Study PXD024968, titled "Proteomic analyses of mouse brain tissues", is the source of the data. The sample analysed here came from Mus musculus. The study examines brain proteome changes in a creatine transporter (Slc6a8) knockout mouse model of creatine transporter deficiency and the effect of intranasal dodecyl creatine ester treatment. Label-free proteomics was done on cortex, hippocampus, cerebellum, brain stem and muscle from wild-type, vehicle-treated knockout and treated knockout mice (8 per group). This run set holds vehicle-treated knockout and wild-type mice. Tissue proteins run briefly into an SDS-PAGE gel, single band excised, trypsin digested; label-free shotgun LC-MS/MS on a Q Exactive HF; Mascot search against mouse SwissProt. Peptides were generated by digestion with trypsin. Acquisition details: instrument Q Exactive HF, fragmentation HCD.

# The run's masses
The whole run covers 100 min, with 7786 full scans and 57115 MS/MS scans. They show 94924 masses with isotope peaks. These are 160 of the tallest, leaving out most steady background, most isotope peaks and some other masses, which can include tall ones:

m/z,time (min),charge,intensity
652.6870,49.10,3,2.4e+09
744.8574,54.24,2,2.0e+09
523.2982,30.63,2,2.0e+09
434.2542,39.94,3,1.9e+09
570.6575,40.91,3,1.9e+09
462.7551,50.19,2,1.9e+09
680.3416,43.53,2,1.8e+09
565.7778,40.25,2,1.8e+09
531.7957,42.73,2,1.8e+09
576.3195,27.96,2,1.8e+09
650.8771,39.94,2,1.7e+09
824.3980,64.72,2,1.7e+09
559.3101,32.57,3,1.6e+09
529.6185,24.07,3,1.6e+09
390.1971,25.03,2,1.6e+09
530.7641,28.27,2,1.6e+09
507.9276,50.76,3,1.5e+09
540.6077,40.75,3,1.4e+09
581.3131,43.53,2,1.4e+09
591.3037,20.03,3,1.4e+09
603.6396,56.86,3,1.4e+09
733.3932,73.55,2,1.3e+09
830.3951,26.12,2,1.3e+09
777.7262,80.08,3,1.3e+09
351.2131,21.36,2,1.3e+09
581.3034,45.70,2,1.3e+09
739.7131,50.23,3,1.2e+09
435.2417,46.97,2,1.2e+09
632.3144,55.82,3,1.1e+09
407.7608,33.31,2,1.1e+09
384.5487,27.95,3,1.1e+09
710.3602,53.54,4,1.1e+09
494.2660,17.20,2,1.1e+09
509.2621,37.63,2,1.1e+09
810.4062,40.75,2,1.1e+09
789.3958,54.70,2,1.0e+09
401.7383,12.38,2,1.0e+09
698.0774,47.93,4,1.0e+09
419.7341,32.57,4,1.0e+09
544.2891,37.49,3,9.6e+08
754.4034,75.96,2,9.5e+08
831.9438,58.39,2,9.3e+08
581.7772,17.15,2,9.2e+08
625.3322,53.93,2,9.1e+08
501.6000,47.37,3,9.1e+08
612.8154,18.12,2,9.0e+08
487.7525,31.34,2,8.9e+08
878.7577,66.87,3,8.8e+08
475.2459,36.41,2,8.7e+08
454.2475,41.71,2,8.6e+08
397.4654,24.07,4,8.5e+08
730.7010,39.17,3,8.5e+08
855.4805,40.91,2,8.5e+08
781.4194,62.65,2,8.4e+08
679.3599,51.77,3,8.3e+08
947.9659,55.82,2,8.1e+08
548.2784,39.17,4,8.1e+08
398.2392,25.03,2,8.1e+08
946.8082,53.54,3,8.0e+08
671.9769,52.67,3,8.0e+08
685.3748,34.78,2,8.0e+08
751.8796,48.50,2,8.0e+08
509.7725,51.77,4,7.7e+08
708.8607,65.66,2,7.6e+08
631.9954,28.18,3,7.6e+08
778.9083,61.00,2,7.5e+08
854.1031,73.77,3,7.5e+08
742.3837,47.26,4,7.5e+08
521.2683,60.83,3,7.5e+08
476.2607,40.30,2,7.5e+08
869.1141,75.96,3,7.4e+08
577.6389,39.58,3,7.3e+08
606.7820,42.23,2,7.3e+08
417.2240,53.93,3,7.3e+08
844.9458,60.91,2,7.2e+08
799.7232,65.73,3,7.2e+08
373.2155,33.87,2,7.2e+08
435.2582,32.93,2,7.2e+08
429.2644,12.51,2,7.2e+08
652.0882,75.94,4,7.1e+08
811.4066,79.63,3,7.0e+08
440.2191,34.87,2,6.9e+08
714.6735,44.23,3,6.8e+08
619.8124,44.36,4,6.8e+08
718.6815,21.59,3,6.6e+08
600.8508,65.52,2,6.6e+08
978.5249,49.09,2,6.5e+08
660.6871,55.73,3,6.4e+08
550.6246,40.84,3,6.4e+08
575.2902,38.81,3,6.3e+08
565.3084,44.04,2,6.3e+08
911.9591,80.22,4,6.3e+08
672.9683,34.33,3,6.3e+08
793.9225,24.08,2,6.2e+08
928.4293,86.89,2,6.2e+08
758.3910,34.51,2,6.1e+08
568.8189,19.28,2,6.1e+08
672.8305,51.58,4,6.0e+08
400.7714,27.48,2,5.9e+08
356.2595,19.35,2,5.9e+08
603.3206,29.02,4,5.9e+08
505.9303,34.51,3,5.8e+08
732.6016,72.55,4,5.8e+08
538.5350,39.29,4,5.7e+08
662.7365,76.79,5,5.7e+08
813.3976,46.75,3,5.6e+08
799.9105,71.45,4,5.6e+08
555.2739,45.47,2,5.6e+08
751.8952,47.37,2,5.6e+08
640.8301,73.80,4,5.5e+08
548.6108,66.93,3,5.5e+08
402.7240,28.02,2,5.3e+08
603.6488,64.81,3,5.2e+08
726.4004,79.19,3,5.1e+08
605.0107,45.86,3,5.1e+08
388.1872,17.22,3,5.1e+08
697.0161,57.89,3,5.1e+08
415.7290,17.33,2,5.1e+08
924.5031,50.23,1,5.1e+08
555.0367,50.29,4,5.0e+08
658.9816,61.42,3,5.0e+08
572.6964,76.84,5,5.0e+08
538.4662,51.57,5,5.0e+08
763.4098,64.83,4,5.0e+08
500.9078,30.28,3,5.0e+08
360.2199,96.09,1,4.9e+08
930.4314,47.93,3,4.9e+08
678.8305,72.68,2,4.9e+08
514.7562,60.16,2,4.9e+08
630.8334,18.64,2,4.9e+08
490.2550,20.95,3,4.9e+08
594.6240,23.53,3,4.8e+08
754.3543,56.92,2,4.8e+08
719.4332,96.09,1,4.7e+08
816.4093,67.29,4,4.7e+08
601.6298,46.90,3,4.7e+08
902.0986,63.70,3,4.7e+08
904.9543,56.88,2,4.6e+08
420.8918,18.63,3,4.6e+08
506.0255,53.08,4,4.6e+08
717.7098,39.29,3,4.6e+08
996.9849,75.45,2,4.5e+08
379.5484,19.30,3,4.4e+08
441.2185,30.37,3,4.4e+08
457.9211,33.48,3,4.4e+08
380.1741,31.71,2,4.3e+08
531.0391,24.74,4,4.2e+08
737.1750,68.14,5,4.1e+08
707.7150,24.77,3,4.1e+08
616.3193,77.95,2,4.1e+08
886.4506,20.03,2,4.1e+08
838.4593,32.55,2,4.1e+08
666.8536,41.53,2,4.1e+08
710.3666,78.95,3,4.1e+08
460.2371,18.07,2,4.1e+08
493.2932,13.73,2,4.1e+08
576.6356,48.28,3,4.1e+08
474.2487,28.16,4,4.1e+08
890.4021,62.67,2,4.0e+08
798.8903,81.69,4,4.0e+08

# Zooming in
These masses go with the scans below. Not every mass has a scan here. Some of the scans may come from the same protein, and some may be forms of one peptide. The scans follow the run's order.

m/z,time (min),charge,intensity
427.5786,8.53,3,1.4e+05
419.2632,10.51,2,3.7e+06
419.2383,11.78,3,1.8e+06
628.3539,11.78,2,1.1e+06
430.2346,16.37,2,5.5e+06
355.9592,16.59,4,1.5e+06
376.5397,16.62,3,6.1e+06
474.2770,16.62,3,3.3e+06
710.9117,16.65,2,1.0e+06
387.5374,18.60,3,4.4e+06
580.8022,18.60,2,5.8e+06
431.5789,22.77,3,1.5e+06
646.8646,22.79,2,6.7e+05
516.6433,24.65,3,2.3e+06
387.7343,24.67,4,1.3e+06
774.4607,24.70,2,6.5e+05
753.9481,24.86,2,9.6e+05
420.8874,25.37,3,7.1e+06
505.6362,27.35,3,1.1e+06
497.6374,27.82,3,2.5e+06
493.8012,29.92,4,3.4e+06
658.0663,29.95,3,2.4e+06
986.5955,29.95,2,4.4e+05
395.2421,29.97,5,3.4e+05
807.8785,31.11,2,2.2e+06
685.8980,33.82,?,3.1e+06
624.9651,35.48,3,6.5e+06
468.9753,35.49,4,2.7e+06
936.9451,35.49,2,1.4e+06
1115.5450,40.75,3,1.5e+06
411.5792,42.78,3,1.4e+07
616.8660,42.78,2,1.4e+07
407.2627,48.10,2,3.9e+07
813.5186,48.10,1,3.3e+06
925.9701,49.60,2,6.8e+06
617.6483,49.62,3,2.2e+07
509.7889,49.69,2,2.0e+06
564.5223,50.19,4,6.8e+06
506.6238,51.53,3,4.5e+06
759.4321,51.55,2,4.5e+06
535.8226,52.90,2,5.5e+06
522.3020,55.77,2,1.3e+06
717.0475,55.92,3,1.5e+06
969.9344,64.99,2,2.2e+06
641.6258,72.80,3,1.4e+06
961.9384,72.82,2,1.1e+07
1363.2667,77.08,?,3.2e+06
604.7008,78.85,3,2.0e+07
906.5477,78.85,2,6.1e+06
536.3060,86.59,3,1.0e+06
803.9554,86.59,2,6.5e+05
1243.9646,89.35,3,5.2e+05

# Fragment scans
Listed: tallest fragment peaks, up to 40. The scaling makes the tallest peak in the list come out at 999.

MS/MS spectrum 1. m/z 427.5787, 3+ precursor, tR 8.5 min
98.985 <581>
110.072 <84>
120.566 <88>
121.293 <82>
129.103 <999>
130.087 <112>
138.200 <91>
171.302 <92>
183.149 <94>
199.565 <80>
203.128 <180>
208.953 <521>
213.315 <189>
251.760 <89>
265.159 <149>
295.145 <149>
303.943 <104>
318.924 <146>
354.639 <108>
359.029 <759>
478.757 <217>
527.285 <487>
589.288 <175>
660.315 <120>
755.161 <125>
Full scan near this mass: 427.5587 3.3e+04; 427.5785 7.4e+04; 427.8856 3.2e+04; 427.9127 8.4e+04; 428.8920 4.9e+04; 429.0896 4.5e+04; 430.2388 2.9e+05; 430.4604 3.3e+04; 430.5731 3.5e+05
Fragment matches: y1-H2O 129.103, y1-NH3 130.087, b4-NH3 2+ 203.128, y5 2+ 295.145, y9 2+ 478.757, y10 2+ 527.285, y5 589.288, y6 660.315
What it could be:
1) KVPPAKAPEESK (90%)

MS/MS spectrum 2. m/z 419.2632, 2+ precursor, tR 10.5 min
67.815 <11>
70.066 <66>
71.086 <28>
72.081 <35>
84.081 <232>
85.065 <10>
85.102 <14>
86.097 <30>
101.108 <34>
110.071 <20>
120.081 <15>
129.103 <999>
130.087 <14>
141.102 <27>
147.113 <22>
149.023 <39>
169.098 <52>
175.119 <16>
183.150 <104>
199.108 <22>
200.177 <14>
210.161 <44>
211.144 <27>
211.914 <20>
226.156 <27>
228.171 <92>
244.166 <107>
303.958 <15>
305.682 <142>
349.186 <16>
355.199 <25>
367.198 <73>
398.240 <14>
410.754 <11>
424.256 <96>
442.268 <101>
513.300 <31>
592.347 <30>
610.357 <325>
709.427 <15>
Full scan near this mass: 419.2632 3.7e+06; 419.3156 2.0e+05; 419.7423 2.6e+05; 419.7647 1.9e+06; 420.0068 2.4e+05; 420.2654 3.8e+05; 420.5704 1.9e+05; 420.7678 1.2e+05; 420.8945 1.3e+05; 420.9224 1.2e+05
Fragment matches: immonium P 70.066, immonium V 72.081, immonium K-NH3 84.081, a1 101.108, y1-H2O 129.103, y1-NH3 130.087, y1 147.113, a2 200.177, b2-H2O 210.161, b2-NH3 211.144, y2-H2O 226.156, b2 228.171, y2 244.166, y6 2+ 305.682, internal-PAPT 367.198, precursor-NH3 2+ 410.754, y4-H2O 424.256, y4 442.268, y5 513.300, y6-H2O 592.347, y6 610.357, y7 709.427
What it could be:
1) KVPAPTPK (99%)

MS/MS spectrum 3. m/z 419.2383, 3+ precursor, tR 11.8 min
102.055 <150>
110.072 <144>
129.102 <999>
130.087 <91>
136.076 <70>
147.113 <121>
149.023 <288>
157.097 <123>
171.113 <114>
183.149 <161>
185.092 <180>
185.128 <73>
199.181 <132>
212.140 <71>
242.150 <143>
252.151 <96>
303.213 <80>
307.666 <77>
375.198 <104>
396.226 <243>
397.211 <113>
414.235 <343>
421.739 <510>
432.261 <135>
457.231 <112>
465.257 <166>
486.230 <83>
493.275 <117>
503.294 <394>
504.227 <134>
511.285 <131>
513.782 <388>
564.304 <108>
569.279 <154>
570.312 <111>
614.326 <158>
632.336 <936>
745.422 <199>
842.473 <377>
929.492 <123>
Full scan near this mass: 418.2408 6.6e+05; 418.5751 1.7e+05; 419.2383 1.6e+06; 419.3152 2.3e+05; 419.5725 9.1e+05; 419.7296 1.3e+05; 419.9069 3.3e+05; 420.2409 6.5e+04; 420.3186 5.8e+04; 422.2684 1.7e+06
Fragment matches: immonium E 102.055, y1-H2O 129.102, y1-NH3 130.087, y1 147.113, internal-PS-CO 157.097, internal-PS 185.092, b2-H2O 212.140, y4 2+ 252.151, y2 303.213, y5-H2O 2+ 307.666, b4-H2O 396.226, b4-NH3 397.211, b4 414.235, y7 2+ 421.739, y3 432.261, y8 2+ 465.257, internal-EAER 486.230, b5-H2O 493.275, y4 503.294, b5 511.285, y9 2+ 513.782, y10 2+ 564.304, y5-H2O 614.326, y5 632.336, y6 745.422, y7 842.473
What it could be:
1) KTPSPIEAERK (99%)

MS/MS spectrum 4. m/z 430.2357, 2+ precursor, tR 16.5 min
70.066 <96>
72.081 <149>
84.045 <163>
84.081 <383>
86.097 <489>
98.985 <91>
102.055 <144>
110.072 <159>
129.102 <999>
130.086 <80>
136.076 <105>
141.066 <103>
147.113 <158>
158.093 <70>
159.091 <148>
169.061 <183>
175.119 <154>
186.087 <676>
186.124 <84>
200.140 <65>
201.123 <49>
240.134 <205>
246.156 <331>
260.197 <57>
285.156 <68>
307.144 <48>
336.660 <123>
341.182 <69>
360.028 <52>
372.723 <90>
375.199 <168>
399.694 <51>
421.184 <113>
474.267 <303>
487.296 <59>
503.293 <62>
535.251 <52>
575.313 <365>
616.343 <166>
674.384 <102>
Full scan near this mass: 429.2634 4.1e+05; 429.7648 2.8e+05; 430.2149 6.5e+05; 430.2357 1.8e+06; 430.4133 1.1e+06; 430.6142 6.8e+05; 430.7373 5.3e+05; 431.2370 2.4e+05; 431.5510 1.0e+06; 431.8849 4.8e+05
Fragment matches: immonium V 72.081, immonium E-H2O 84.045, immonium E 102.055, a2 158.093, b2-NH3 169.061, y1 175.119, b2 186.087, y2 246.156, b3 285.156, y3 375.199, y4 474.267, y5 575.313, y6 674.384
What it could be:
1) ANVTVEAR (99%)

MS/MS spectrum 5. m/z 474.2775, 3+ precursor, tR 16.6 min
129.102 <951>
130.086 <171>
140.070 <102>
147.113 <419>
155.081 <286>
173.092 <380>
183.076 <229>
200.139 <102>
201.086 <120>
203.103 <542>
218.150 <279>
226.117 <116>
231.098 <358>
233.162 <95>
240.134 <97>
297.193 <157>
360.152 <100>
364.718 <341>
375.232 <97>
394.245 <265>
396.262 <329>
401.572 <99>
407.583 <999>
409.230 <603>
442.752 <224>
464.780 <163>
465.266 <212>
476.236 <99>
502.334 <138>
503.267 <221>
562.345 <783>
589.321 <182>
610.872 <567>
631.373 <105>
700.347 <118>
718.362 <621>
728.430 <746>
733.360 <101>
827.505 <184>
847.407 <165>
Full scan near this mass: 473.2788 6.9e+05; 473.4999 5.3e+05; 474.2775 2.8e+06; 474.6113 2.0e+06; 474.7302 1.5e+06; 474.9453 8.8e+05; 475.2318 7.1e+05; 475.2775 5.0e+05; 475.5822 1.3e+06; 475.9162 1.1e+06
Fragment matches: y1-H2O 129.102, y1-NH3 130.086, y1 147.113, a2 173.092, b2-H2O 183.076, b2 201.086, internal-PAK 297.193, y6 2+ 364.718, y10 3+ 375.232, internal-PPAK 394.245, internal-PAKV 396.262, y11 3+ 407.583, y4 502.334, y10 2+ 562.345, y11 2+ 610.872, y5 631.373, y6 728.430, y7 827.505
What it could be:
1) EAPPAKVPEVQKK (99%)

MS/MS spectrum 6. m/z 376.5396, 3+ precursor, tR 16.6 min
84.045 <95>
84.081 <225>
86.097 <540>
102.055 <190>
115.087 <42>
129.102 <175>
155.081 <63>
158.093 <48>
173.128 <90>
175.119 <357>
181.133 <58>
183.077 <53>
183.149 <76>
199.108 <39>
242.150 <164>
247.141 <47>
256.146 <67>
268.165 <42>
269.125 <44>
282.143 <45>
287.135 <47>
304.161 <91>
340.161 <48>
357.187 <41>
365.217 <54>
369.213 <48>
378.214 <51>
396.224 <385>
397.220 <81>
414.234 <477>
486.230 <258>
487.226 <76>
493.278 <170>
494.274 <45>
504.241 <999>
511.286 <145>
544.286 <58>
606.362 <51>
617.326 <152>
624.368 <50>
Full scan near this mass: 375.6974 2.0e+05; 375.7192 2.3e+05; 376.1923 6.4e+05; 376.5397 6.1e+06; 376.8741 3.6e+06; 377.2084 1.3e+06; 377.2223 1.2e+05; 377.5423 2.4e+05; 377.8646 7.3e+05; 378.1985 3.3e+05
Against scan 3, the neutral mass is about 128.10 Da lighter. Recurring here: that scan's b4 and b5. Shifted by that mass: that scan's y2 to 175.119 (y1 here), y3 to 304.161 (y2 here), y5 to 504.241 (y4 here), y6 to 617.326 (y5 here).
Fragment matches: immonium E-H2O 84.045, immonium K-NH3 84.081, immonium L/I 86.097, immonium E 102.055, y1-NH3 158.093, y1 175.119, b4-NH3 2+ 199.108, b5-H2O 2+ 247.141, b5 2+ 256.146, internal-PSP 282.143, y2-NH3 287.135, y2 304.161, y3-H2O 357.187, b4-H2O 396.224, b4 414.234, y4-H2O 486.230, b5-H2O 493.278, y4 504.241, b5 511.286, b6-H2O 606.362, y5 617.326, b6 624.368
What it could be:
1) KTPSPIEAER (99%)

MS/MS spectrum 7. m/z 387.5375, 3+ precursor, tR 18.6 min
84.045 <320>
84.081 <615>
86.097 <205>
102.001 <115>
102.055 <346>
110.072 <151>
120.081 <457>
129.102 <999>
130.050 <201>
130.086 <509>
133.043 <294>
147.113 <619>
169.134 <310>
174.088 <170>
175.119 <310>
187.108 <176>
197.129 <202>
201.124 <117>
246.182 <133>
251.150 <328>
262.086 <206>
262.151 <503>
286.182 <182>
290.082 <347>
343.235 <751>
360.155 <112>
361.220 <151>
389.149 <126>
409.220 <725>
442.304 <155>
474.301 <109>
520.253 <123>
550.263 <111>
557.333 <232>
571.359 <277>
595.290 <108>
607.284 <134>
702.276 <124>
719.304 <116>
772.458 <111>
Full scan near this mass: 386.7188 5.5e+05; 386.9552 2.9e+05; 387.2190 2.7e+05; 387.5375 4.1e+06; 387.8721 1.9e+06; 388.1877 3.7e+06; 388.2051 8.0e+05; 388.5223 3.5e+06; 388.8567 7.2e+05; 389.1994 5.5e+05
Fragment matches: immonium E-H2O 84.045, immonium K-NH3 84.081, immonium E 102.055, y1-H2O 129.102, y1-NH3 130.086, a1 133.043, y1 147.113, y2 246.182, a2 262.086, b2 290.082, y3 343.235, b6 2+ 360.155, b3 389.149, y4 442.304, y5 557.333, b6-NH3 702.276, b6 719.304, y7 772.458
What it could be:
1) C(cam)EVSKDVPVK (99%)

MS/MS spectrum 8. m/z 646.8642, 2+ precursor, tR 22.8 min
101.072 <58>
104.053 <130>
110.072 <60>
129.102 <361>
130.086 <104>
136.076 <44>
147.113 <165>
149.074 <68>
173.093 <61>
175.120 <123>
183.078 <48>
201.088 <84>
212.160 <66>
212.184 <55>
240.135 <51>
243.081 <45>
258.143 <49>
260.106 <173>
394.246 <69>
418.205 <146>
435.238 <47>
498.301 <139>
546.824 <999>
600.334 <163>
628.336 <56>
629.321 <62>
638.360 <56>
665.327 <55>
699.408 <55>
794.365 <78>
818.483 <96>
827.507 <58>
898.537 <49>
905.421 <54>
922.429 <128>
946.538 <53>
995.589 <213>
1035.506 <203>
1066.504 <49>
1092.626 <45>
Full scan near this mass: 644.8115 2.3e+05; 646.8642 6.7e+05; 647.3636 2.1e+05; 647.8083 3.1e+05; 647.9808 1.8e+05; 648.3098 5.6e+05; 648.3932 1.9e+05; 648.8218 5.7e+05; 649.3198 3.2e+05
Relative to scan 5, this peptide measures about 128.10 Da lighter. The peaks in common include that scan's b2 and y1. Moved by the same mass, divided by the ion's charge: that scan's y6 to 600.334 (y5 here), y7 to 699.408 (y6 here), y10 2+ to 498.301 (y9 2+ here), y11 2+ to 546.824 (y10 2+ here).
Fragment matches: immonium Q 101.072, y1-H2O 129.102, y1-NH3 130.086, y1 147.113, a2 173.093, b2-H2O 183.078, b2 201.088, y2-NH3 258.143, internal-PPAK 394.246, y9 2+ 498.301, y10 2+ 546.824, y5 600.334, precursor-NH3 2+ 638.360, y6 699.408, y7 827.507, y8 898.537, y9 995.589, y10 1092.626
What it could be:
1) EAPPAKVPEVQK (99%)
Probably mixed in: MQLQEAC(cam)MRK [z=2] - b2 260.106, y5 665.327, y6 794.365, y7 922.429, y8 1035.506

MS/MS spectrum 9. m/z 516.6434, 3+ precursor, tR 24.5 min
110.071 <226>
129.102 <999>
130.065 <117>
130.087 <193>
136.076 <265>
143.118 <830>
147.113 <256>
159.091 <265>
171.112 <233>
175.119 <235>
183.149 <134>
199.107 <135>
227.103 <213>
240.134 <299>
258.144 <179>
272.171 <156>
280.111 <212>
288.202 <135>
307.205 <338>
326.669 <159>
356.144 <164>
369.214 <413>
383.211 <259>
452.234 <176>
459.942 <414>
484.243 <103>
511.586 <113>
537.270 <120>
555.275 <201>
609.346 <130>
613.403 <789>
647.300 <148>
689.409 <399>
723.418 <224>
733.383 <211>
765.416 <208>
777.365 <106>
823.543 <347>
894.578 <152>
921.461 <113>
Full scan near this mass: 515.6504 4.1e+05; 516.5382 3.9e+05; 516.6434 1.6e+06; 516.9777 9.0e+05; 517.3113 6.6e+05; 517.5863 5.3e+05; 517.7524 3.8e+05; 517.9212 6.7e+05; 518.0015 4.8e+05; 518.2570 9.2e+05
Fragment matches: y1-H2O 129.102, y1-NH3 130.087, a2 143.118, y1 147.113, b2 171.112, y5 2+ 307.205, internal-PEE 356.144, y12 3+ 459.942, internal-PEEK 484.243, internal-PEEKA 555.275, y5 613.403, y12 2+ 689.409, y7 823.543, y8 894.578
What it could be:
1) AVPEEKAPLPIQKK (90%)

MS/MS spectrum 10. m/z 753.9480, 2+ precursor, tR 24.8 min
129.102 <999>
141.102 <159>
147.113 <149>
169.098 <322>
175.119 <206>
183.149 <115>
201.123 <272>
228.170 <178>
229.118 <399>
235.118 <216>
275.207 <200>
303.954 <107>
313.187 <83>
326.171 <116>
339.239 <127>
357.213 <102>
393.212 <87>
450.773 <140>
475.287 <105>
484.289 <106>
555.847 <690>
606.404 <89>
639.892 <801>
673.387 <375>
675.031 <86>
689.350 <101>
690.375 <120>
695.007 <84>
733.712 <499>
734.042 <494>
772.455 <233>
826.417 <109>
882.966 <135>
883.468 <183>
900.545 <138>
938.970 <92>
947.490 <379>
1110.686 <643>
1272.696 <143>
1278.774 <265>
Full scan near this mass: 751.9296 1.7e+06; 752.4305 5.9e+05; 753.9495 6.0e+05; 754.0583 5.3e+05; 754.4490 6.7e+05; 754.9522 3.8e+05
Fragment matches: y1-H2O 129.102, internal-PA-CO 141.102, y1 147.113, internal-PA 169.098, a2 201.123, internal-KV 228.170, b2 229.118, y2 275.207, b3 326.171, internal-PLK 339.239, y4 475.287, y10 2+ 555.847, y12 2+ 639.892, y6 673.387, y7 772.455, y8 900.545, y10 1110.686, y12 1278.774
What it could be:
1) VEPAPLKVPTAEKK (99%)

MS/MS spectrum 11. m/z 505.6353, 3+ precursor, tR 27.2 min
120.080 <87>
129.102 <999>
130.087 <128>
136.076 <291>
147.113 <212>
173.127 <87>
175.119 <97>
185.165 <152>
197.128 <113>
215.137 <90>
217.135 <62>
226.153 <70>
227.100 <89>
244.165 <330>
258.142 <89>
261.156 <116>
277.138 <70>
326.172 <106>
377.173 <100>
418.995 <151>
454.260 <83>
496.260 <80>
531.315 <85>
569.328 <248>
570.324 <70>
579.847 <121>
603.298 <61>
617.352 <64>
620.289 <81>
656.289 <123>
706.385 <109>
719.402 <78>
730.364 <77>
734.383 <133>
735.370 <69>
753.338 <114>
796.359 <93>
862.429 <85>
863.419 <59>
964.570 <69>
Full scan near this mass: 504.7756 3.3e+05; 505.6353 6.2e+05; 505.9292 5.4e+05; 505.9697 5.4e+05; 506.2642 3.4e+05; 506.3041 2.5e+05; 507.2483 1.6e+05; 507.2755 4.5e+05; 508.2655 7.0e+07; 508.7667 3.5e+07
Fragment matches: y1-H2O 129.102, y1-NH3 130.087, y1 147.113, y2-H2O 226.153, y2 244.165, internal-VEP 326.172, b4 454.260, y10 2+ 531.315, y5 569.328, y11 2+ 579.847, b7 719.402, y9 964.570
What it could be:
1) KVEPPPAKVPEVPK (95%)

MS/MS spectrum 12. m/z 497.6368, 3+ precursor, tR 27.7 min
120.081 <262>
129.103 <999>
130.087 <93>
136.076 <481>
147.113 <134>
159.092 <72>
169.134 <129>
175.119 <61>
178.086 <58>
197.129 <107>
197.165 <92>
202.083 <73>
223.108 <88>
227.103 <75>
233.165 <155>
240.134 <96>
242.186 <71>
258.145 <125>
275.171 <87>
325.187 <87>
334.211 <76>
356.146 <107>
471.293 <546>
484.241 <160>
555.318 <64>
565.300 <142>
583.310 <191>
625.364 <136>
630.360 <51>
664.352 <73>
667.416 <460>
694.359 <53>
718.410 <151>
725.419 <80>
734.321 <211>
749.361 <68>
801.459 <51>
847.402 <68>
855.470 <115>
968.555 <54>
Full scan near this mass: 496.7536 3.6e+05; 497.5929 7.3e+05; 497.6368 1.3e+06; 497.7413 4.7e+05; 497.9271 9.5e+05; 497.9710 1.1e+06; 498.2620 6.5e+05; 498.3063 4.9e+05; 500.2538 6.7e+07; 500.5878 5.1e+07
Fragment matches: y1-H2O 129.103, y1-NH3 130.087, y1 147.113, b2 242.186, y2-NH3 258.145, y2 275.171, internal-PVQ 325.187, y6 2+ 334.211, internal-PEE 356.146, y4 471.293, internal-PEEK 484.241, internal-PEEKV 583.310, y11 2+ 625.364, y6 667.416, b6 725.419
What it could be:
1) KIPEEKVPVPVQK (99%)

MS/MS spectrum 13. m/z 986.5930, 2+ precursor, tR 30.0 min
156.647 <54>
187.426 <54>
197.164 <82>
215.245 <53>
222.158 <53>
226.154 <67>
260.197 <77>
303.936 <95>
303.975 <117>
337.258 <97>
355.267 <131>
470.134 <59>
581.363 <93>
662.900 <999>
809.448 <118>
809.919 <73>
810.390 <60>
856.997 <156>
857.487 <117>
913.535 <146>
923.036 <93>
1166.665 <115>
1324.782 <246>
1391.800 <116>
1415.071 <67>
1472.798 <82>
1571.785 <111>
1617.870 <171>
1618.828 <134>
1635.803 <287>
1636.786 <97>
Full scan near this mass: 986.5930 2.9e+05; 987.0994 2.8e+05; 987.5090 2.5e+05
Fragment matches: y2 260.197, b3-H2O 337.258, b3 355.267, b5 581.363, y14 2+ 809.448, b15 2+ 856.997, y15-NH3 2+ 857.487, b16 2+ 913.535, y10 1166.665, y12 1391.800
What it could be:
1) KLLPEPKPQPKEEVVLK (90%)

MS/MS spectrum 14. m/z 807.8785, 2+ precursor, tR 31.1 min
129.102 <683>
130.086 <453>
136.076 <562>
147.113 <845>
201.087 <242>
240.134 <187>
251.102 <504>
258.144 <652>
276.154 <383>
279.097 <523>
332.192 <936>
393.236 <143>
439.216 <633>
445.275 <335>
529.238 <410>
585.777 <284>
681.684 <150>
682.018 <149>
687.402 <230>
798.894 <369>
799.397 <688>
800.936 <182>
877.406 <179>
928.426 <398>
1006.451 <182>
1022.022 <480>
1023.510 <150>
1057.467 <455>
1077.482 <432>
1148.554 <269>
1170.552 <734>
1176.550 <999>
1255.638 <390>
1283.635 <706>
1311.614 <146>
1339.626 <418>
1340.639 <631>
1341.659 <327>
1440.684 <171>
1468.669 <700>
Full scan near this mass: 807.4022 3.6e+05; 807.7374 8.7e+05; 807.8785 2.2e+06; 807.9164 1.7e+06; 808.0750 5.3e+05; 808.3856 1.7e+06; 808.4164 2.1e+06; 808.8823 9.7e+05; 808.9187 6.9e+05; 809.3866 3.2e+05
Fragment matches: y1-H2O 129.102, y1-NH3 130.086, immonium Y 136.076, y1 147.113, b2 201.087, y2-H2O 258.144, y2 276.154, y3 439.216, precursor-H2O 2+ 798.894, precursor-H2O 2+ isotope 799.397, b7 877.406, b8 1006.451, y8 1023.510, b9 1077.482, a10 1148.554, b10 1176.550, a11 1311.614, b11 1339.626, b11 isotope 1340.639, b12 1468.669
What it could be:
1) EAVYEREEAVYEK (90%)
Probably mixed in: RHVFGESDELIGQK [z=2] - y3 332.192, b3 393.236, y4 445.275, y6 687.402, b8 928.426, b9 1057.467, b10 1170.552, b11 1283.635

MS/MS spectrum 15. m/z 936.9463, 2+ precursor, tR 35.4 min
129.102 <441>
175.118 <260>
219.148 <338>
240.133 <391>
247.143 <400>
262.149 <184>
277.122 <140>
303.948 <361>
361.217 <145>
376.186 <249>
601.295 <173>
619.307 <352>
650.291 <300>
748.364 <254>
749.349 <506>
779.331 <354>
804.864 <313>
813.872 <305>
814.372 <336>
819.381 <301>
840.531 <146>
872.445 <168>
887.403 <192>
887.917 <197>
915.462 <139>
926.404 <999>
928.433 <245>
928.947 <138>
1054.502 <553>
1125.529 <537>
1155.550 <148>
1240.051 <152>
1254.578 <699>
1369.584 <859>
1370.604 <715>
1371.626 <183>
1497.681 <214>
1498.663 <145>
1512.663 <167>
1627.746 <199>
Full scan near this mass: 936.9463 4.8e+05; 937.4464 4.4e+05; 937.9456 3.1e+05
Fragment matches: y1 175.118, a2 219.148, b2 247.143, y2 262.149, y3 361.217, b3 376.186, b5-H2O 601.295, b5 619.307, y5 650.291, y12 2+ 749.349, y6 779.331, y13-H2O 2+ 804.864, y13 2+ 813.872, y13 2+ isotope 814.372, b7 819.381, y14 2+ 887.403, y7 926.404, precursor-NH3 2+ 928.433, y8 1054.502, y9 1125.529, y10 1254.578, y11 1369.584, y12 1497.681, b12 1512.663
What it could be:
1) VFEKDEAKFEC(cam)EVSR (99%)

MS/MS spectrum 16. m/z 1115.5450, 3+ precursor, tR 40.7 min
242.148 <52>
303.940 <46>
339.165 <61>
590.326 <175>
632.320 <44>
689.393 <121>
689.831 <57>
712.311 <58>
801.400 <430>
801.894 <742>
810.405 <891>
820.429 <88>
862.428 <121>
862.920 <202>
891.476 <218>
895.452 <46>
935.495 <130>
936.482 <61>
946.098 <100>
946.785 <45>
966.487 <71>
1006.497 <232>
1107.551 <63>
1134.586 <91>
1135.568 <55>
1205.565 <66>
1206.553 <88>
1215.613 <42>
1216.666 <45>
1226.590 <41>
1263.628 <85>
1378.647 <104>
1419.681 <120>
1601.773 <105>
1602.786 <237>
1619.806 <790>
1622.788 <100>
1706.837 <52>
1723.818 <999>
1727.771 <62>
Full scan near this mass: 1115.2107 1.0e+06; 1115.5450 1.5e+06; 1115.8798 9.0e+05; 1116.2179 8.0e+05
Fragment matches: no assignments
What it could be: no peptide assigned

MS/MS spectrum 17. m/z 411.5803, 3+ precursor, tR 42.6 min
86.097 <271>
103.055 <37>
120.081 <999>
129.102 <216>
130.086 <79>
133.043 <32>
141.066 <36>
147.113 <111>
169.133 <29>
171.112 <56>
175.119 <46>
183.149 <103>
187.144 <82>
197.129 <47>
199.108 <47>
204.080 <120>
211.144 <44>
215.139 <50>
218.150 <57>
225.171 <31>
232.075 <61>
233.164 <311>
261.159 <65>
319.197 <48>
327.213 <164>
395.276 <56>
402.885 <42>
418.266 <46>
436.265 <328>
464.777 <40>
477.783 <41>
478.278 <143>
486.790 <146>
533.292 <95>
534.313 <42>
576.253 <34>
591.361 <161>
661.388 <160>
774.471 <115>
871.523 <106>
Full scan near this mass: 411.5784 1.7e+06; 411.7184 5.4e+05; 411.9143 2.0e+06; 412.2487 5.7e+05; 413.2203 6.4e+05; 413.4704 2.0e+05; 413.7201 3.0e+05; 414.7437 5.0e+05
Fragment matches: immonium L/I 86.097, immonium F 120.081, y1-H2O 129.102, y1-NH3 130.086, y1 147.113, internal-TP-CO 171.112, internal-PL-CO 183.149, internal-LT-CO 187.144, internal-LT-H2O 197.129, internal-TP 199.108, internal-PL 211.144, internal-LT 215.139, y2 218.150, a2 233.164, b2 261.159, y3 319.197, y4 418.266, y8 2+ 436.265, y9-H2O 2+ 477.783, y9-NH3 2+ 478.278, y9 2+ 486.790, y5 533.292, y6 661.388, y7 774.471, y8 871.523
What it could be:
1) FLTPLKDVTAK (99%)

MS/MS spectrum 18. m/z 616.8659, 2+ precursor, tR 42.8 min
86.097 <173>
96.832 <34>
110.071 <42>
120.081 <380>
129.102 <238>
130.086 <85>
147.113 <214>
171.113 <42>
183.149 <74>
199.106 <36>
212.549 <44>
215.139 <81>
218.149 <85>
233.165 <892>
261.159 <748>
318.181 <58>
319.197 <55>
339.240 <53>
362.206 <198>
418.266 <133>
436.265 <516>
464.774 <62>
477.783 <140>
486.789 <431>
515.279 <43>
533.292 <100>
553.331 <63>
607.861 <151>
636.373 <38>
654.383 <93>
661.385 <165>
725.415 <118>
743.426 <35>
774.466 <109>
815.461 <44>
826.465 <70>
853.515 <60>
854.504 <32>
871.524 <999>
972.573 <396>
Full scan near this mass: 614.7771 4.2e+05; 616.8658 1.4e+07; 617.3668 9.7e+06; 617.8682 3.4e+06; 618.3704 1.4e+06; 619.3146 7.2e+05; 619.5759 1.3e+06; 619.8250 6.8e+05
Same neutral mass as scan 17, in a different charge state and at about the same time. The peaks in common include scan 17's y3, y4, y5, y6, y7, y8, y8 2+ and y9 2+.
Fragment matches: immonium L/I 86.097, immonium F 120.081, y1-H2O 129.102, y1-NH3 130.086, y1 147.113, internal-TP-CO 171.113, internal-TP 199.106, internal-LT 215.139, y2 218.149, a2 233.165, b2 261.159, y3 319.197, internal-PLK 339.240, b3 362.206, y4 418.266, y8 2+ 436.265, y9-H2O 2+ 477.783, y9 2+ 486.789, y5-H2O 515.279, y5 533.292, internal-PLKDV 553.331, precursor-H2O 2+ 607.861, internal-PLKDVT 654.383, y6 661.385, y7 774.466, b7 815.461, y8-H2O 853.515, y8-NH3 854.504, y8 871.524, y9 972.573
What it could be:
1) FLTPLKDVTAK (99%)

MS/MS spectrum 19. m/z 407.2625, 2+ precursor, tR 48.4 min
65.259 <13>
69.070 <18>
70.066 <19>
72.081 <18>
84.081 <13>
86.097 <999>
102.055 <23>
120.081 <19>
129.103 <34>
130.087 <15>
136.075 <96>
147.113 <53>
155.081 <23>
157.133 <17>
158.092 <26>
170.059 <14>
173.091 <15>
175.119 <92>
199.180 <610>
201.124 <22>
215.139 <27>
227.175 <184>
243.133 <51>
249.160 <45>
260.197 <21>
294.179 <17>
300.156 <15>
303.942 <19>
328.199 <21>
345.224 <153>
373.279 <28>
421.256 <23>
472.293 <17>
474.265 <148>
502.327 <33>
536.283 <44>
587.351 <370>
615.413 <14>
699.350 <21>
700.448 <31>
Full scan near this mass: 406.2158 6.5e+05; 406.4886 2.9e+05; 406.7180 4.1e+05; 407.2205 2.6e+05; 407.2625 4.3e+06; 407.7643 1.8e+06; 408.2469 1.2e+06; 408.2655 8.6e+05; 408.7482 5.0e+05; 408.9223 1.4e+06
Fragment matches: immonium L/I 86.097, immonium E 102.055, y1-NH3 158.092, y1 175.119, a2 199.180, internal-IE-CO 215.139, b2 227.175, internal-IE 243.133, y5 2+ 294.179, internal-IEG 300.156, y3-NH3 328.199, y3 345.224, y4 474.265, y5 587.351
What it could be:
1) LIIEGIR (98%)

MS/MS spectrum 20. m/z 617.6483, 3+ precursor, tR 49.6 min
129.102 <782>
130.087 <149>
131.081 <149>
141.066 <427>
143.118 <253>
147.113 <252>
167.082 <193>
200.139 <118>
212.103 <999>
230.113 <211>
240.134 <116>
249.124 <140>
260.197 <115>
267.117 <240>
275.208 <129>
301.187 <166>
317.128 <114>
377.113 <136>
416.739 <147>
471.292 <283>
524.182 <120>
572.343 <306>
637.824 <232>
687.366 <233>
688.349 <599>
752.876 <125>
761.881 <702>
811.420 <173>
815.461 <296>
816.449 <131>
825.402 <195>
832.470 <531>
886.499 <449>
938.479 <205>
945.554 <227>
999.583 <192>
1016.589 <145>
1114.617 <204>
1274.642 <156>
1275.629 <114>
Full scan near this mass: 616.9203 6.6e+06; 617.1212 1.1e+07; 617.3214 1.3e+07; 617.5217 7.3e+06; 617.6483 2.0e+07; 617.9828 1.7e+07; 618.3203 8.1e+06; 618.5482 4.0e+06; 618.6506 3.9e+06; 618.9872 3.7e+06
Fragment matches: y1-H2O 129.102, y1-NH3 130.087, a2 131.081, b2-H2O 141.066, y1 147.113, internal-AK 200.139, b3-H2O 212.103, b3 230.113, internal-FT 249.124, y2 260.197, internal-TC(cam)D 377.113, y4 471.292, internal-FTC(cam)D 524.182, y5 572.343, y11 2+ 637.824, y6 687.366, y12 2+ 688.349, y13-H2O 2+ 752.876, y13 2+ 761.881, y14 2+ 811.420, y7 815.461, y8 886.499, y9 999.583, y10 1114.617, y11 1274.642
What it could be:
1) GTAVFTC(cam)DIAKDTPNIK (99%)

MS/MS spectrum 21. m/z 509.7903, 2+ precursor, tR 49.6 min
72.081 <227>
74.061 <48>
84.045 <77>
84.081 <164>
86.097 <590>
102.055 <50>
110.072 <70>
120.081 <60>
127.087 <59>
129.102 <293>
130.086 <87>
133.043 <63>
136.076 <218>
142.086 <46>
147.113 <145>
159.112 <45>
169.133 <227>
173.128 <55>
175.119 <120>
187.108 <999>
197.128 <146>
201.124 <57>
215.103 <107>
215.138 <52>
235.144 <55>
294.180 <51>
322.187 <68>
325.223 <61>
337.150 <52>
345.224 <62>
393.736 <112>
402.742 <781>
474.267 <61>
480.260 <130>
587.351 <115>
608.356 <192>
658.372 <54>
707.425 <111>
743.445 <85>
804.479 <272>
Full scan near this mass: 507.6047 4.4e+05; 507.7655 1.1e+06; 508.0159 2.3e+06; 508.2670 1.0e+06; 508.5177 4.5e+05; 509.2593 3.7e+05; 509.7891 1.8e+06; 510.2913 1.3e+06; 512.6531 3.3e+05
Fragment matches: immonium V 72.081, immonium K-NH3 84.081, immonium F 120.081, y1-H2O 129.102, y1-NH3 130.086, y1 147.113, internal-VP-CO 169.133, a2 187.108, internal-VP 197.128, b2 215.103, y2 294.180, internal-PVK 325.223, y6 2+ 402.742, y3 480.260, y4 608.356, internal-PVKWF 658.372, y5 707.425, y6 804.479
What it could be:
1) DVPVKWFK (99%)

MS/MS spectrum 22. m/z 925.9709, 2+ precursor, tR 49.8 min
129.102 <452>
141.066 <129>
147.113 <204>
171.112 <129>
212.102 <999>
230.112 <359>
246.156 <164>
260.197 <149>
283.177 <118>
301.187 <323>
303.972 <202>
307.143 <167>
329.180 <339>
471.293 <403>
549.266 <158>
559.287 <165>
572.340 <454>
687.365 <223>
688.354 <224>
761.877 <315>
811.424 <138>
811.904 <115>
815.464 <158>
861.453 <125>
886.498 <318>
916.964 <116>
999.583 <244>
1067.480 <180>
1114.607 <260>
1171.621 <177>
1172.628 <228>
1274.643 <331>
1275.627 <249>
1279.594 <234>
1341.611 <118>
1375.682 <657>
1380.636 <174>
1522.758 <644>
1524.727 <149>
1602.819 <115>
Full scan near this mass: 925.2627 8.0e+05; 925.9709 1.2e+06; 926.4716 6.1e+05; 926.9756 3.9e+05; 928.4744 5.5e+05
Same neutral mass as scan 20, in a different charge state and at about the same time. Shared peaks include that scan's y7, y8, y9, y10, y11, y12 2+, y13 2+ and y14 2+.
Fragment matches: y1-H2O 129.102, b2-H2O 141.066, y1 147.113, internal-AV 171.112, b3-H2O 212.102, b3 230.112, y2 260.197, a4 301.187, b4 329.180, y4 471.293, b6-H2O 559.287, y5 572.340, y6 687.365, y12 2+ 688.354, y13 2+ 761.877, y14 2+ 811.424, y7 815.464, y8 886.498, precursor-H2O 2+ 916.964, y9 999.583, y10 1114.607, y11 1274.643, b12 1279.594, y12 1375.682, b13 1380.636, y13 1522.758
What it could be:
1) GTAVFTC(cam)DIAKDTPNIK (99%)

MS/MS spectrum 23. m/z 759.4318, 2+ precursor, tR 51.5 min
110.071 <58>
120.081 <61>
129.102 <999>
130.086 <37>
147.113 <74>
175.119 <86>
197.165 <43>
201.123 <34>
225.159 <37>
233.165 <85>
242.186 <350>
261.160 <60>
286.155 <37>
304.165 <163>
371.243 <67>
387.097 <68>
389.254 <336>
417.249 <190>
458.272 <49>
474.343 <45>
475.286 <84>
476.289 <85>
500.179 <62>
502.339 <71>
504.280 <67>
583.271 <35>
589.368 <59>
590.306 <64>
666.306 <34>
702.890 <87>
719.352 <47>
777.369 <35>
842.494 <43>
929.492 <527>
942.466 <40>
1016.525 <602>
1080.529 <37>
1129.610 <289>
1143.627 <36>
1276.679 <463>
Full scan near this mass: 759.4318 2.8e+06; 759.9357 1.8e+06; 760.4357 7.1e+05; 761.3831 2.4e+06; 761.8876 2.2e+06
Fragment matches: immonium F 120.081, y1-H2O 129.102, y1-NH3 130.086, y1 147.113, internal-IS 201.123, b2-NH3 225.159, internal-FI-CO 233.165, b2 242.186, internal-FI 261.160, b3-H2O 371.243, b3 389.254, a4 474.343, y4 475.286, internal-KFIS 476.289, b4 502.339, internal-PLEDQ 583.271, b5 589.368, y5 590.306, y12 2+ 702.890, y6 719.352, y8 929.492, y9 1016.525, y10 1129.610, y11 1276.679
What it could be:
1) LKFISPLEDQTVK (99%)

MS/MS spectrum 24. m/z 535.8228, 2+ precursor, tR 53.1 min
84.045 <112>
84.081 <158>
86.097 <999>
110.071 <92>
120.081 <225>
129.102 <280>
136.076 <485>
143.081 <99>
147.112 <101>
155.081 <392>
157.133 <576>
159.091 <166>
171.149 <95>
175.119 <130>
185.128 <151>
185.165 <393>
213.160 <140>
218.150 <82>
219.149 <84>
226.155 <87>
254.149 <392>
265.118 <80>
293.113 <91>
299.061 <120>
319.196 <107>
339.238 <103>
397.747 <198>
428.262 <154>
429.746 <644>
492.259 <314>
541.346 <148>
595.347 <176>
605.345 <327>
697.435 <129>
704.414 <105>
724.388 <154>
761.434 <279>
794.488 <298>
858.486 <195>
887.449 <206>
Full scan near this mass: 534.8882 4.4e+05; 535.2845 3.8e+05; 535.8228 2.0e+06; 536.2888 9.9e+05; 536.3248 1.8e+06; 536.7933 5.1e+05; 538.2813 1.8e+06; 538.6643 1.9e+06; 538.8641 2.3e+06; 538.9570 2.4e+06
Fragment matches: immonium L/I 86.097, y1 175.119, a2 185.165, b2 213.160, internal-VPG 254.149, y8-CH4SO 2+ 397.747, y4-CH4SO 428.262, y8 2+ 429.746, y4 492.259, y5-CH4SO 541.346, y5 605.345, y7-CH4SO 697.435, y6 704.414, y7 761.434, y8-CH4SO 794.488, y8 858.486
What it could be:
1) IVPGVIGLM(ox)R (99%)
Probably mixed in: ALYEYLTAK [z=2] - y1 147.112, b2 185.128, y2 218.150, y3 319.196, y5 595.347, y6 724.388, y7 887.449

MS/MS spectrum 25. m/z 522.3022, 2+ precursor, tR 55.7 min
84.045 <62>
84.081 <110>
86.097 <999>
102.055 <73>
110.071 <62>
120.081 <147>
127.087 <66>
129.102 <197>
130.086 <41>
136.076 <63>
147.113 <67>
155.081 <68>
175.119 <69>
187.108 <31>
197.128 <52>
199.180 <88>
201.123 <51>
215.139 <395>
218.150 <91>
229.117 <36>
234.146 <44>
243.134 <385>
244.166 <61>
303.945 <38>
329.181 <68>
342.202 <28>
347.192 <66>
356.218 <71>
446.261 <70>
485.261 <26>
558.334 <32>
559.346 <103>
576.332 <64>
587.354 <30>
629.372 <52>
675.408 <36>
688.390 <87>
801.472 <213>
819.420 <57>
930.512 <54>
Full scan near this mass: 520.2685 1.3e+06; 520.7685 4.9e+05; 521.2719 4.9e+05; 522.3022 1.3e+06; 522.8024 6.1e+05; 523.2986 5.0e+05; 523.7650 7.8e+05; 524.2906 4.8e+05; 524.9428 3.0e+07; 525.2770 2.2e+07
Fragment matches: immonium E-H2O 84.045, immonium K-NH3 84.081, immonium L/I 86.097, immonium E 102.055, y1-H2O 129.102, y1-NH3 130.086, y1 147.113, y2-NH3 201.123, a2 215.139, y2 218.150, internal-VE 229.117, b2 243.134, y3-H2O 329.181, internal-ELV 342.202, y3 347.192, b3 356.218, y4 446.261, b4 485.261, y5 559.346, y6 688.390, y7 801.472, y8 930.512
What it could be:
1) IELELVEAK (99%)

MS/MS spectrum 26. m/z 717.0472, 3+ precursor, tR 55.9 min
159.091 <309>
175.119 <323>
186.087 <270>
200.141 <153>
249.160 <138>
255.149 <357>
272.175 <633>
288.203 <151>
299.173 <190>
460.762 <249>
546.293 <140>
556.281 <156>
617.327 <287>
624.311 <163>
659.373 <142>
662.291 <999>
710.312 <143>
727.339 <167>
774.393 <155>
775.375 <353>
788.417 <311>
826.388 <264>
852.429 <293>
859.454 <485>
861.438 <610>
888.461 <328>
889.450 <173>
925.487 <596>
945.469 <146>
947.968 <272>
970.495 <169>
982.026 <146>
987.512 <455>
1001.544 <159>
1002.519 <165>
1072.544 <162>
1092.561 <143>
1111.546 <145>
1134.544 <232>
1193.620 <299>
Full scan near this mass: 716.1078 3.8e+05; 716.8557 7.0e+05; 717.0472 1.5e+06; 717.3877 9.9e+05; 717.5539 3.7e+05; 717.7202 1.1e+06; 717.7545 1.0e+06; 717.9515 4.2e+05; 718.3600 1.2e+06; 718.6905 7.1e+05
Fragment matches: immonium W 159.091, a2 272.175, y7 2+ 460.762, y16 3+ 617.327, y15-H2O 2+ 852.429, y15 2+ 861.438, y16 2+ 925.487, b16 2+ 945.469, y17 2+ 982.026, y9 1092.561, y10 1193.620
What it could be:
1) WLKGTQEITGDDRFELIK (90%)

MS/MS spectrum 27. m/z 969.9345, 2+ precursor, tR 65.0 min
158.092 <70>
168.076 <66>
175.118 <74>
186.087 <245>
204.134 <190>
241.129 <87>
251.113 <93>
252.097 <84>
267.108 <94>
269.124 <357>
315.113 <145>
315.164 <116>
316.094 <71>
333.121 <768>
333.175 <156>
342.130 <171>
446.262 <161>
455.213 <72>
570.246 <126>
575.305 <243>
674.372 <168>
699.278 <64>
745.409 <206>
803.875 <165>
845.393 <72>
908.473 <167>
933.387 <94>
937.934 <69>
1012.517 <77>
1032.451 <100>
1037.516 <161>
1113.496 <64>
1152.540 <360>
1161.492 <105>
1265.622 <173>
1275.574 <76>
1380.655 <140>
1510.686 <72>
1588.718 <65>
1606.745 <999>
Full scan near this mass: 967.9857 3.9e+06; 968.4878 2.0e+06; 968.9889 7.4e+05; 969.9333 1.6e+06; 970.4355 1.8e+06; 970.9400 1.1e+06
Fragment matches: a2 158.092, b2-H2O 168.076, b2 186.087, y2 204.134, b3-CH4SO 269.124, b3-H2O 315.113, y3-H2O 315.164, b3-NH3 316.094, b3 333.121, y3 333.175, internal-PED 342.130, y4 446.262, internal-PEDI 455.213, y5 575.305, y6 674.372, internal-PEDIDE 699.278, y7 745.409, y14 2+ 803.875, y8 908.473, precursor-CH4SO 2+ 937.934, y9 1037.516, y10 1152.540, y11 1265.622, y12 1380.655, y14-H2O 1588.718, y14 1606.745
What it could be:
1) NAM(ox)PEDIDEYAVEIEGK (99%)

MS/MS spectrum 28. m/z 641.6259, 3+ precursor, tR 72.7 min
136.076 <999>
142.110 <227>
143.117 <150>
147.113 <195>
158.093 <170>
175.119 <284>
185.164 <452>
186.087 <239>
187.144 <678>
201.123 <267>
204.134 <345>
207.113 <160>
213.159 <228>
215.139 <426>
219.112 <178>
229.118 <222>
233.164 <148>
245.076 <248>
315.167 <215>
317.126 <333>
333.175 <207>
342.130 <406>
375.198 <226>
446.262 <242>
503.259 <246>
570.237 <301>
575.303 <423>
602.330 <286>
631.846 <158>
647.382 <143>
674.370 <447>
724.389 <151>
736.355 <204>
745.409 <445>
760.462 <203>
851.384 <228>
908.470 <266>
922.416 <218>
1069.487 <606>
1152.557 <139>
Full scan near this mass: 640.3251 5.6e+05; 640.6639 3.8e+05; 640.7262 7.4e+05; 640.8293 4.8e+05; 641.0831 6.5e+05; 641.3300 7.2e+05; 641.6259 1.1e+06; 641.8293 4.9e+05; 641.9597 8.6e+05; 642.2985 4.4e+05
Against scan 27, this peptide measures about 16.00 Da lighter. The peaks in common include scan 27's b2, y2, y3, y4, y5, y6, y7 and y8. Moved by the same mass: scan 27's b3 to 317.126.
Fragment matches: immonium Y 136.076, y1 147.113, a2 158.093, b2 186.087, y2 204.134, y3-H2O 315.167, b3 317.126, y3 333.175, internal-PED 342.130, y4 446.262, internal-PEDID 570.237, y5 575.303, y6 674.370, y7 745.409, y8 908.470
What it could be:
1) NAMPEDIDEYAVEIEGK (99%)

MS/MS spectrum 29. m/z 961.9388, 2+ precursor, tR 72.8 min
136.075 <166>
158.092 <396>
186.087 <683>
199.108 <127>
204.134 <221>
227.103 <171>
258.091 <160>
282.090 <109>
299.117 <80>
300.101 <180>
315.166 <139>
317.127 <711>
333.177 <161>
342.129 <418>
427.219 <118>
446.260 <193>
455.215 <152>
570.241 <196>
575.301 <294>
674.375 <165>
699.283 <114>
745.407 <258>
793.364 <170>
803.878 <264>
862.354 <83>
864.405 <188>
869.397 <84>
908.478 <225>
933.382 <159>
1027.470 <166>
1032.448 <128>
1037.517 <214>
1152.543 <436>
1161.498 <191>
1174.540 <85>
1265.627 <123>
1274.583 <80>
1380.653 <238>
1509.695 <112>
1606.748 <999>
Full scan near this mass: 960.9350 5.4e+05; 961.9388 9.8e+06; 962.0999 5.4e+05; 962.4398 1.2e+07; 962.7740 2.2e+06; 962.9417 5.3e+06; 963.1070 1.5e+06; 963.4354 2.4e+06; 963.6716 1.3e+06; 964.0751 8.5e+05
Same neutral mass as scan 28, in a different charge state and at about the same time. The peaks in common include scan 28's b3, y2, y3, y4, y5, y6, y7 and y8.
Fragment matches: immonium Y 136.075, a2 158.092, b2 186.087, internal-PE-CO 199.108, y2 204.134, internal-PE 227.103, b3-H2O 299.117, b3-NH3 300.101, y3-H2O 315.166, b3 317.127, y3 333.177, internal-PED 342.129, y4 446.260, internal-PEDI 455.215, internal-PEDID 570.241, y5 575.301, y6 674.375, internal-PEDIDE 699.283, y7 745.407, y14 2+ 803.878, y15 2+ 869.397, y8 908.478, y9 1037.517, y10 1152.543, y11 1265.627, y12 1380.653, y13 1509.695, y14 1606.748
What it could be:
1) NAMPEDIDEYAVEIEGK (99%)

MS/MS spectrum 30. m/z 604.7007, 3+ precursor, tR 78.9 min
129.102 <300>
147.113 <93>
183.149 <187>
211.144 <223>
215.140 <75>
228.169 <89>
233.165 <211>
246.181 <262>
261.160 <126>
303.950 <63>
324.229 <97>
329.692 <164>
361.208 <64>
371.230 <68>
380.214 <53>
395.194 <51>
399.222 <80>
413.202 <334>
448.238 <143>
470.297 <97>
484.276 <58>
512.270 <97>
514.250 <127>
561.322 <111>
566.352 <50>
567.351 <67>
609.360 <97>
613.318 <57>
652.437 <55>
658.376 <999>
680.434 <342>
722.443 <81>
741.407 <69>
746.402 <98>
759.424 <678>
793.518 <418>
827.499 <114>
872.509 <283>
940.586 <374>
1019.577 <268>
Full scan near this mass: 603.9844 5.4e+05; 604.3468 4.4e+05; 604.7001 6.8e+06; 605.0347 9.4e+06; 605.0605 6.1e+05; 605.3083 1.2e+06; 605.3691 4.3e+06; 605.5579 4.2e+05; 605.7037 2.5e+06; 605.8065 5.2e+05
Fragment matches: y1-H2O 129.102, y1 147.113, b2-NH3 211.144, internal-IT 215.140, b2 228.169, internal-IF-CO 233.165, y2 246.181, internal-IF 261.160, internal-LPL 324.229, y6 2+ 329.692, y3 361.208, internal-KEL 371.230, y7 2+ 380.214, internal-TPLS 399.222, internal-PLSD 413.202, y4 448.238, b4 470.297, internal-PLSDV 512.270, y5 561.322, b5 567.351, a6 652.437, y6 658.376, b6 680.434, y7-H2O 741.407, y7 759.424, b7 793.518, y8 872.509, b8 940.586, y9 1019.577
What it could be:
1) VKELPLIFITPLSDVK (99%)

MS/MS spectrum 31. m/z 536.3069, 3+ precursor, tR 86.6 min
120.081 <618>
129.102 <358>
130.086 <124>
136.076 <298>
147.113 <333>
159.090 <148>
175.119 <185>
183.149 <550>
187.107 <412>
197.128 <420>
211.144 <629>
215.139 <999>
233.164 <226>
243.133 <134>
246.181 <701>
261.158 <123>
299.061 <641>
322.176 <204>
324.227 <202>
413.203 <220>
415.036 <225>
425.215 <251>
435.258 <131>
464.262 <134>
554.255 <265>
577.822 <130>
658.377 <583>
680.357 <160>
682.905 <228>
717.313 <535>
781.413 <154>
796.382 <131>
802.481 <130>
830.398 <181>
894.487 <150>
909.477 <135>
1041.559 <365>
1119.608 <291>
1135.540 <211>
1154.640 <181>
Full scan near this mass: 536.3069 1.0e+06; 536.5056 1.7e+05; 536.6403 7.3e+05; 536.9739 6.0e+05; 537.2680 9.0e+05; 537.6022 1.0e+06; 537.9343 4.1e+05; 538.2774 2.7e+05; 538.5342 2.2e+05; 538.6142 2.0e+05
Fragment matches: immonium F 120.081, y1-H2O 129.102, y1-NH3 130.086, y1 147.113, a2 215.139, b2 243.133, y2 246.181, b3-H2O 322.176, internal-LPL 324.227, b4-H2O 435.258, y10 2+ 577.822, y6 680.357, y7 781.413, y8 894.487, y9 1041.559, y10 1154.640
What it could be:
1) ELPLIFITPLSDVK with a sodium ion in place of a proton (+21.982 Da) (unlocalised) (90%)

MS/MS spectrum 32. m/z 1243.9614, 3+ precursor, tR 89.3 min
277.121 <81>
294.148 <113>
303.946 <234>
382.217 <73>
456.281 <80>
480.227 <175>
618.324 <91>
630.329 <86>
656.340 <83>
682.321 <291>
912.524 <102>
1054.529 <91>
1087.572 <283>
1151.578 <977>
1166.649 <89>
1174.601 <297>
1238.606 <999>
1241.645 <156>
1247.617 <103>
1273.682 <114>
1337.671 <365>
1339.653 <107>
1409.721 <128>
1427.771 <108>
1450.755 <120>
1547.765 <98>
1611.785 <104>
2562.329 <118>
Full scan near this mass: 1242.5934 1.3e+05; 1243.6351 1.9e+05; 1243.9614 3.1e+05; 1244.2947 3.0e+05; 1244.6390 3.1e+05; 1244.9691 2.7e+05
Fragment matches: y2-NH3 277.121, y2 294.148, internal-KDIV 456.281, y3 480.227, y5-CH4SO 618.324, b12-NH3 2+ 656.340, y5 682.321, b8 912.524, y9 1054.529, y10-CH4SO 1087.572, y10 1151.578, y11-CH4SO 1174.601, y11 1238.606, b11 1241.645, y12-CH4SO 1273.682, y12 1337.671, b13 1427.771, y13 1450.755
What it could be:
1) EIKDIVLTEAESVGSSAIFEC(cam)LVSPSTAITTWM(ox)K picked at isotope +1 (85%)
2) anything else (15%)

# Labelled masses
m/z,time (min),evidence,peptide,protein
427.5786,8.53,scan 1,KVPPAKAPEESK,Ttn
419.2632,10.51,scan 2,KVPAPTPK,Ttn
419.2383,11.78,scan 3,KTPSPIEAERK,Ttn
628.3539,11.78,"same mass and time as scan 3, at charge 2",KTPSPIEAERK,Ttn
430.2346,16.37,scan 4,ANVTVEAR,Ttn
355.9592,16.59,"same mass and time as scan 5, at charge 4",EAPPAKVPEVQKK,Ttn
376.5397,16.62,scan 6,KTPSPIEAER,Ttn
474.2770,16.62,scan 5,EAPPAKVPEVQKK,Ttn
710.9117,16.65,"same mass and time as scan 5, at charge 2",EAPPAKVPEVQKK,Ttn
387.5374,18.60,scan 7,C(cam)EVSKDVPVK,Ttn
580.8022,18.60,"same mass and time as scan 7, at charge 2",C(cam)EVSKDVPVK,Ttn
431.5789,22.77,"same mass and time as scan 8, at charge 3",EAPPAKVPEVQK,Ttn
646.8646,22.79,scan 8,EAPPAKVPEVQK,Ttn
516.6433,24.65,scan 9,AVPEEKAPLPIQKK,Ttn
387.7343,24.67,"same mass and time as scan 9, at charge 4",AVPEEKAPLPIQKK,Ttn
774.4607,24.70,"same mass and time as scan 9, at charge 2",AVPEEKAPLPIQKK,Ttn
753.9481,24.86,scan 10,VEPAPLKVPTAEKK,Ttn
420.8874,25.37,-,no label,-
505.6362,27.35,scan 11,KVEPPPAKVPEVPK,Ttn
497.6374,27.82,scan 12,KIPEEKVPVPVQK,Ttn
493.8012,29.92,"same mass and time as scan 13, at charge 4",KLLPEPKPQPKEEVVLK,Ttn
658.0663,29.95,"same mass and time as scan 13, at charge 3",KLLPEPKPQPKEEVVLK,Ttn
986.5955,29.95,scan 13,KLLPEPKPQPKEEVVLK,Ttn
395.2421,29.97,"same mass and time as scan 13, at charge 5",KLLPEPKPQPKEEVVLK,Ttn
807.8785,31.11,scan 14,EAVYEREEAVYEK,Ttn
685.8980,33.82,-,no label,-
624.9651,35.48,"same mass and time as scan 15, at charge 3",VFEKDEAKFEC(cam)EVSR,Ttn
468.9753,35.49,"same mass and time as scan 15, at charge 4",VFEKDEAKFEC(cam)EVSR,Ttn
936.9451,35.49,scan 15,VFEKDEAKFEC(cam)EVSR,Ttn
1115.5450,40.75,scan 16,no label,-
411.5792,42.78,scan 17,FLTPLKDVTAK,Ttn
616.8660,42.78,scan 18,FLTPLKDVTAK,Ttn
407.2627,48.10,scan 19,LIIEGIR,Ttn (or a close relative)
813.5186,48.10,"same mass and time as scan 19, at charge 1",LIIEGIR,Ttn (or a close relative)
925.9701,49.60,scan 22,GTAVFTC(cam)DIAKDTPNIK,Ttn
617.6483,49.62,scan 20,GTAVFTC(cam)DIAKDTPNIK,Ttn
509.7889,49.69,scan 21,DVPVKWFK,Ttn
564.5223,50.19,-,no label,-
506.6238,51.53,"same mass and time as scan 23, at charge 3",LKFISPLEDQTVK,Ttn
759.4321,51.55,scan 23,LKFISPLEDQTVK,Ttn
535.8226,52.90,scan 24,IVPGVIGLM(ox)R,Ttn
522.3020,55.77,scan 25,IELELVEAK,Ttn
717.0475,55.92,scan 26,WLKGTQEITGDDRFELIK,Ttn
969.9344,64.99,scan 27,NAM(ox)PEDIDEYAVEIEGK,Ttn
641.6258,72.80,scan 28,NAMPEDIDEYAVEIEGK,Ttn
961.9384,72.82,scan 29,NAMPEDIDEYAVEIEGK,Ttn
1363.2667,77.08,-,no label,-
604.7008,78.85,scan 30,VKELPLIFITPLSDVK,Ttn
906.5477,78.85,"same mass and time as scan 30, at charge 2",VKELPLIFITPLSDVK,Ttn
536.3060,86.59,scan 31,"ELPLIFITPLSDVK and a sodium ion in place of a proton (+21.982 Da), position not fixed by the fragments",Ttn
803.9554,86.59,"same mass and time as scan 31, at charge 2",ELPLIFITPLSDVK with a sodium ion in place of a proton (+21.982 Da) (unlocalised),Ttn
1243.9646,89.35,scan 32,EIKDIVLTEAESVGSSAIFEC(cam)LVSPSTAITTWM(ox)K picked at isotope +1,Ttn

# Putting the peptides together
- Scans 1, 2, 3, 4, 5, 6, 7, 8, 9, 10, 11, 12, 13, 14, 15, 17, 18, 19, 20, 21, 22, 23, 24, 25, 26, 27, 28, 29, 30, 31 and 32: 27 peptides of Titin (Ttn, A2ASS6). These scans cover residues 9941-9953, 10253-10265, 10475-10486, 10691-10704, 10928-10941, 10948-10955, 11233-11245, 11299-11307, 12709-12722, 12725-12741, 12868-12878, 12909-12942, 13047-13056, 13110-13126, 13157-13173, 13363-13375, 13473-13485, 13531-13538, 13624-13654, 13661-13678, 13711-13717 and 13720-13730 of its 35213 residues. 1 of the peptides could also come from a close relative.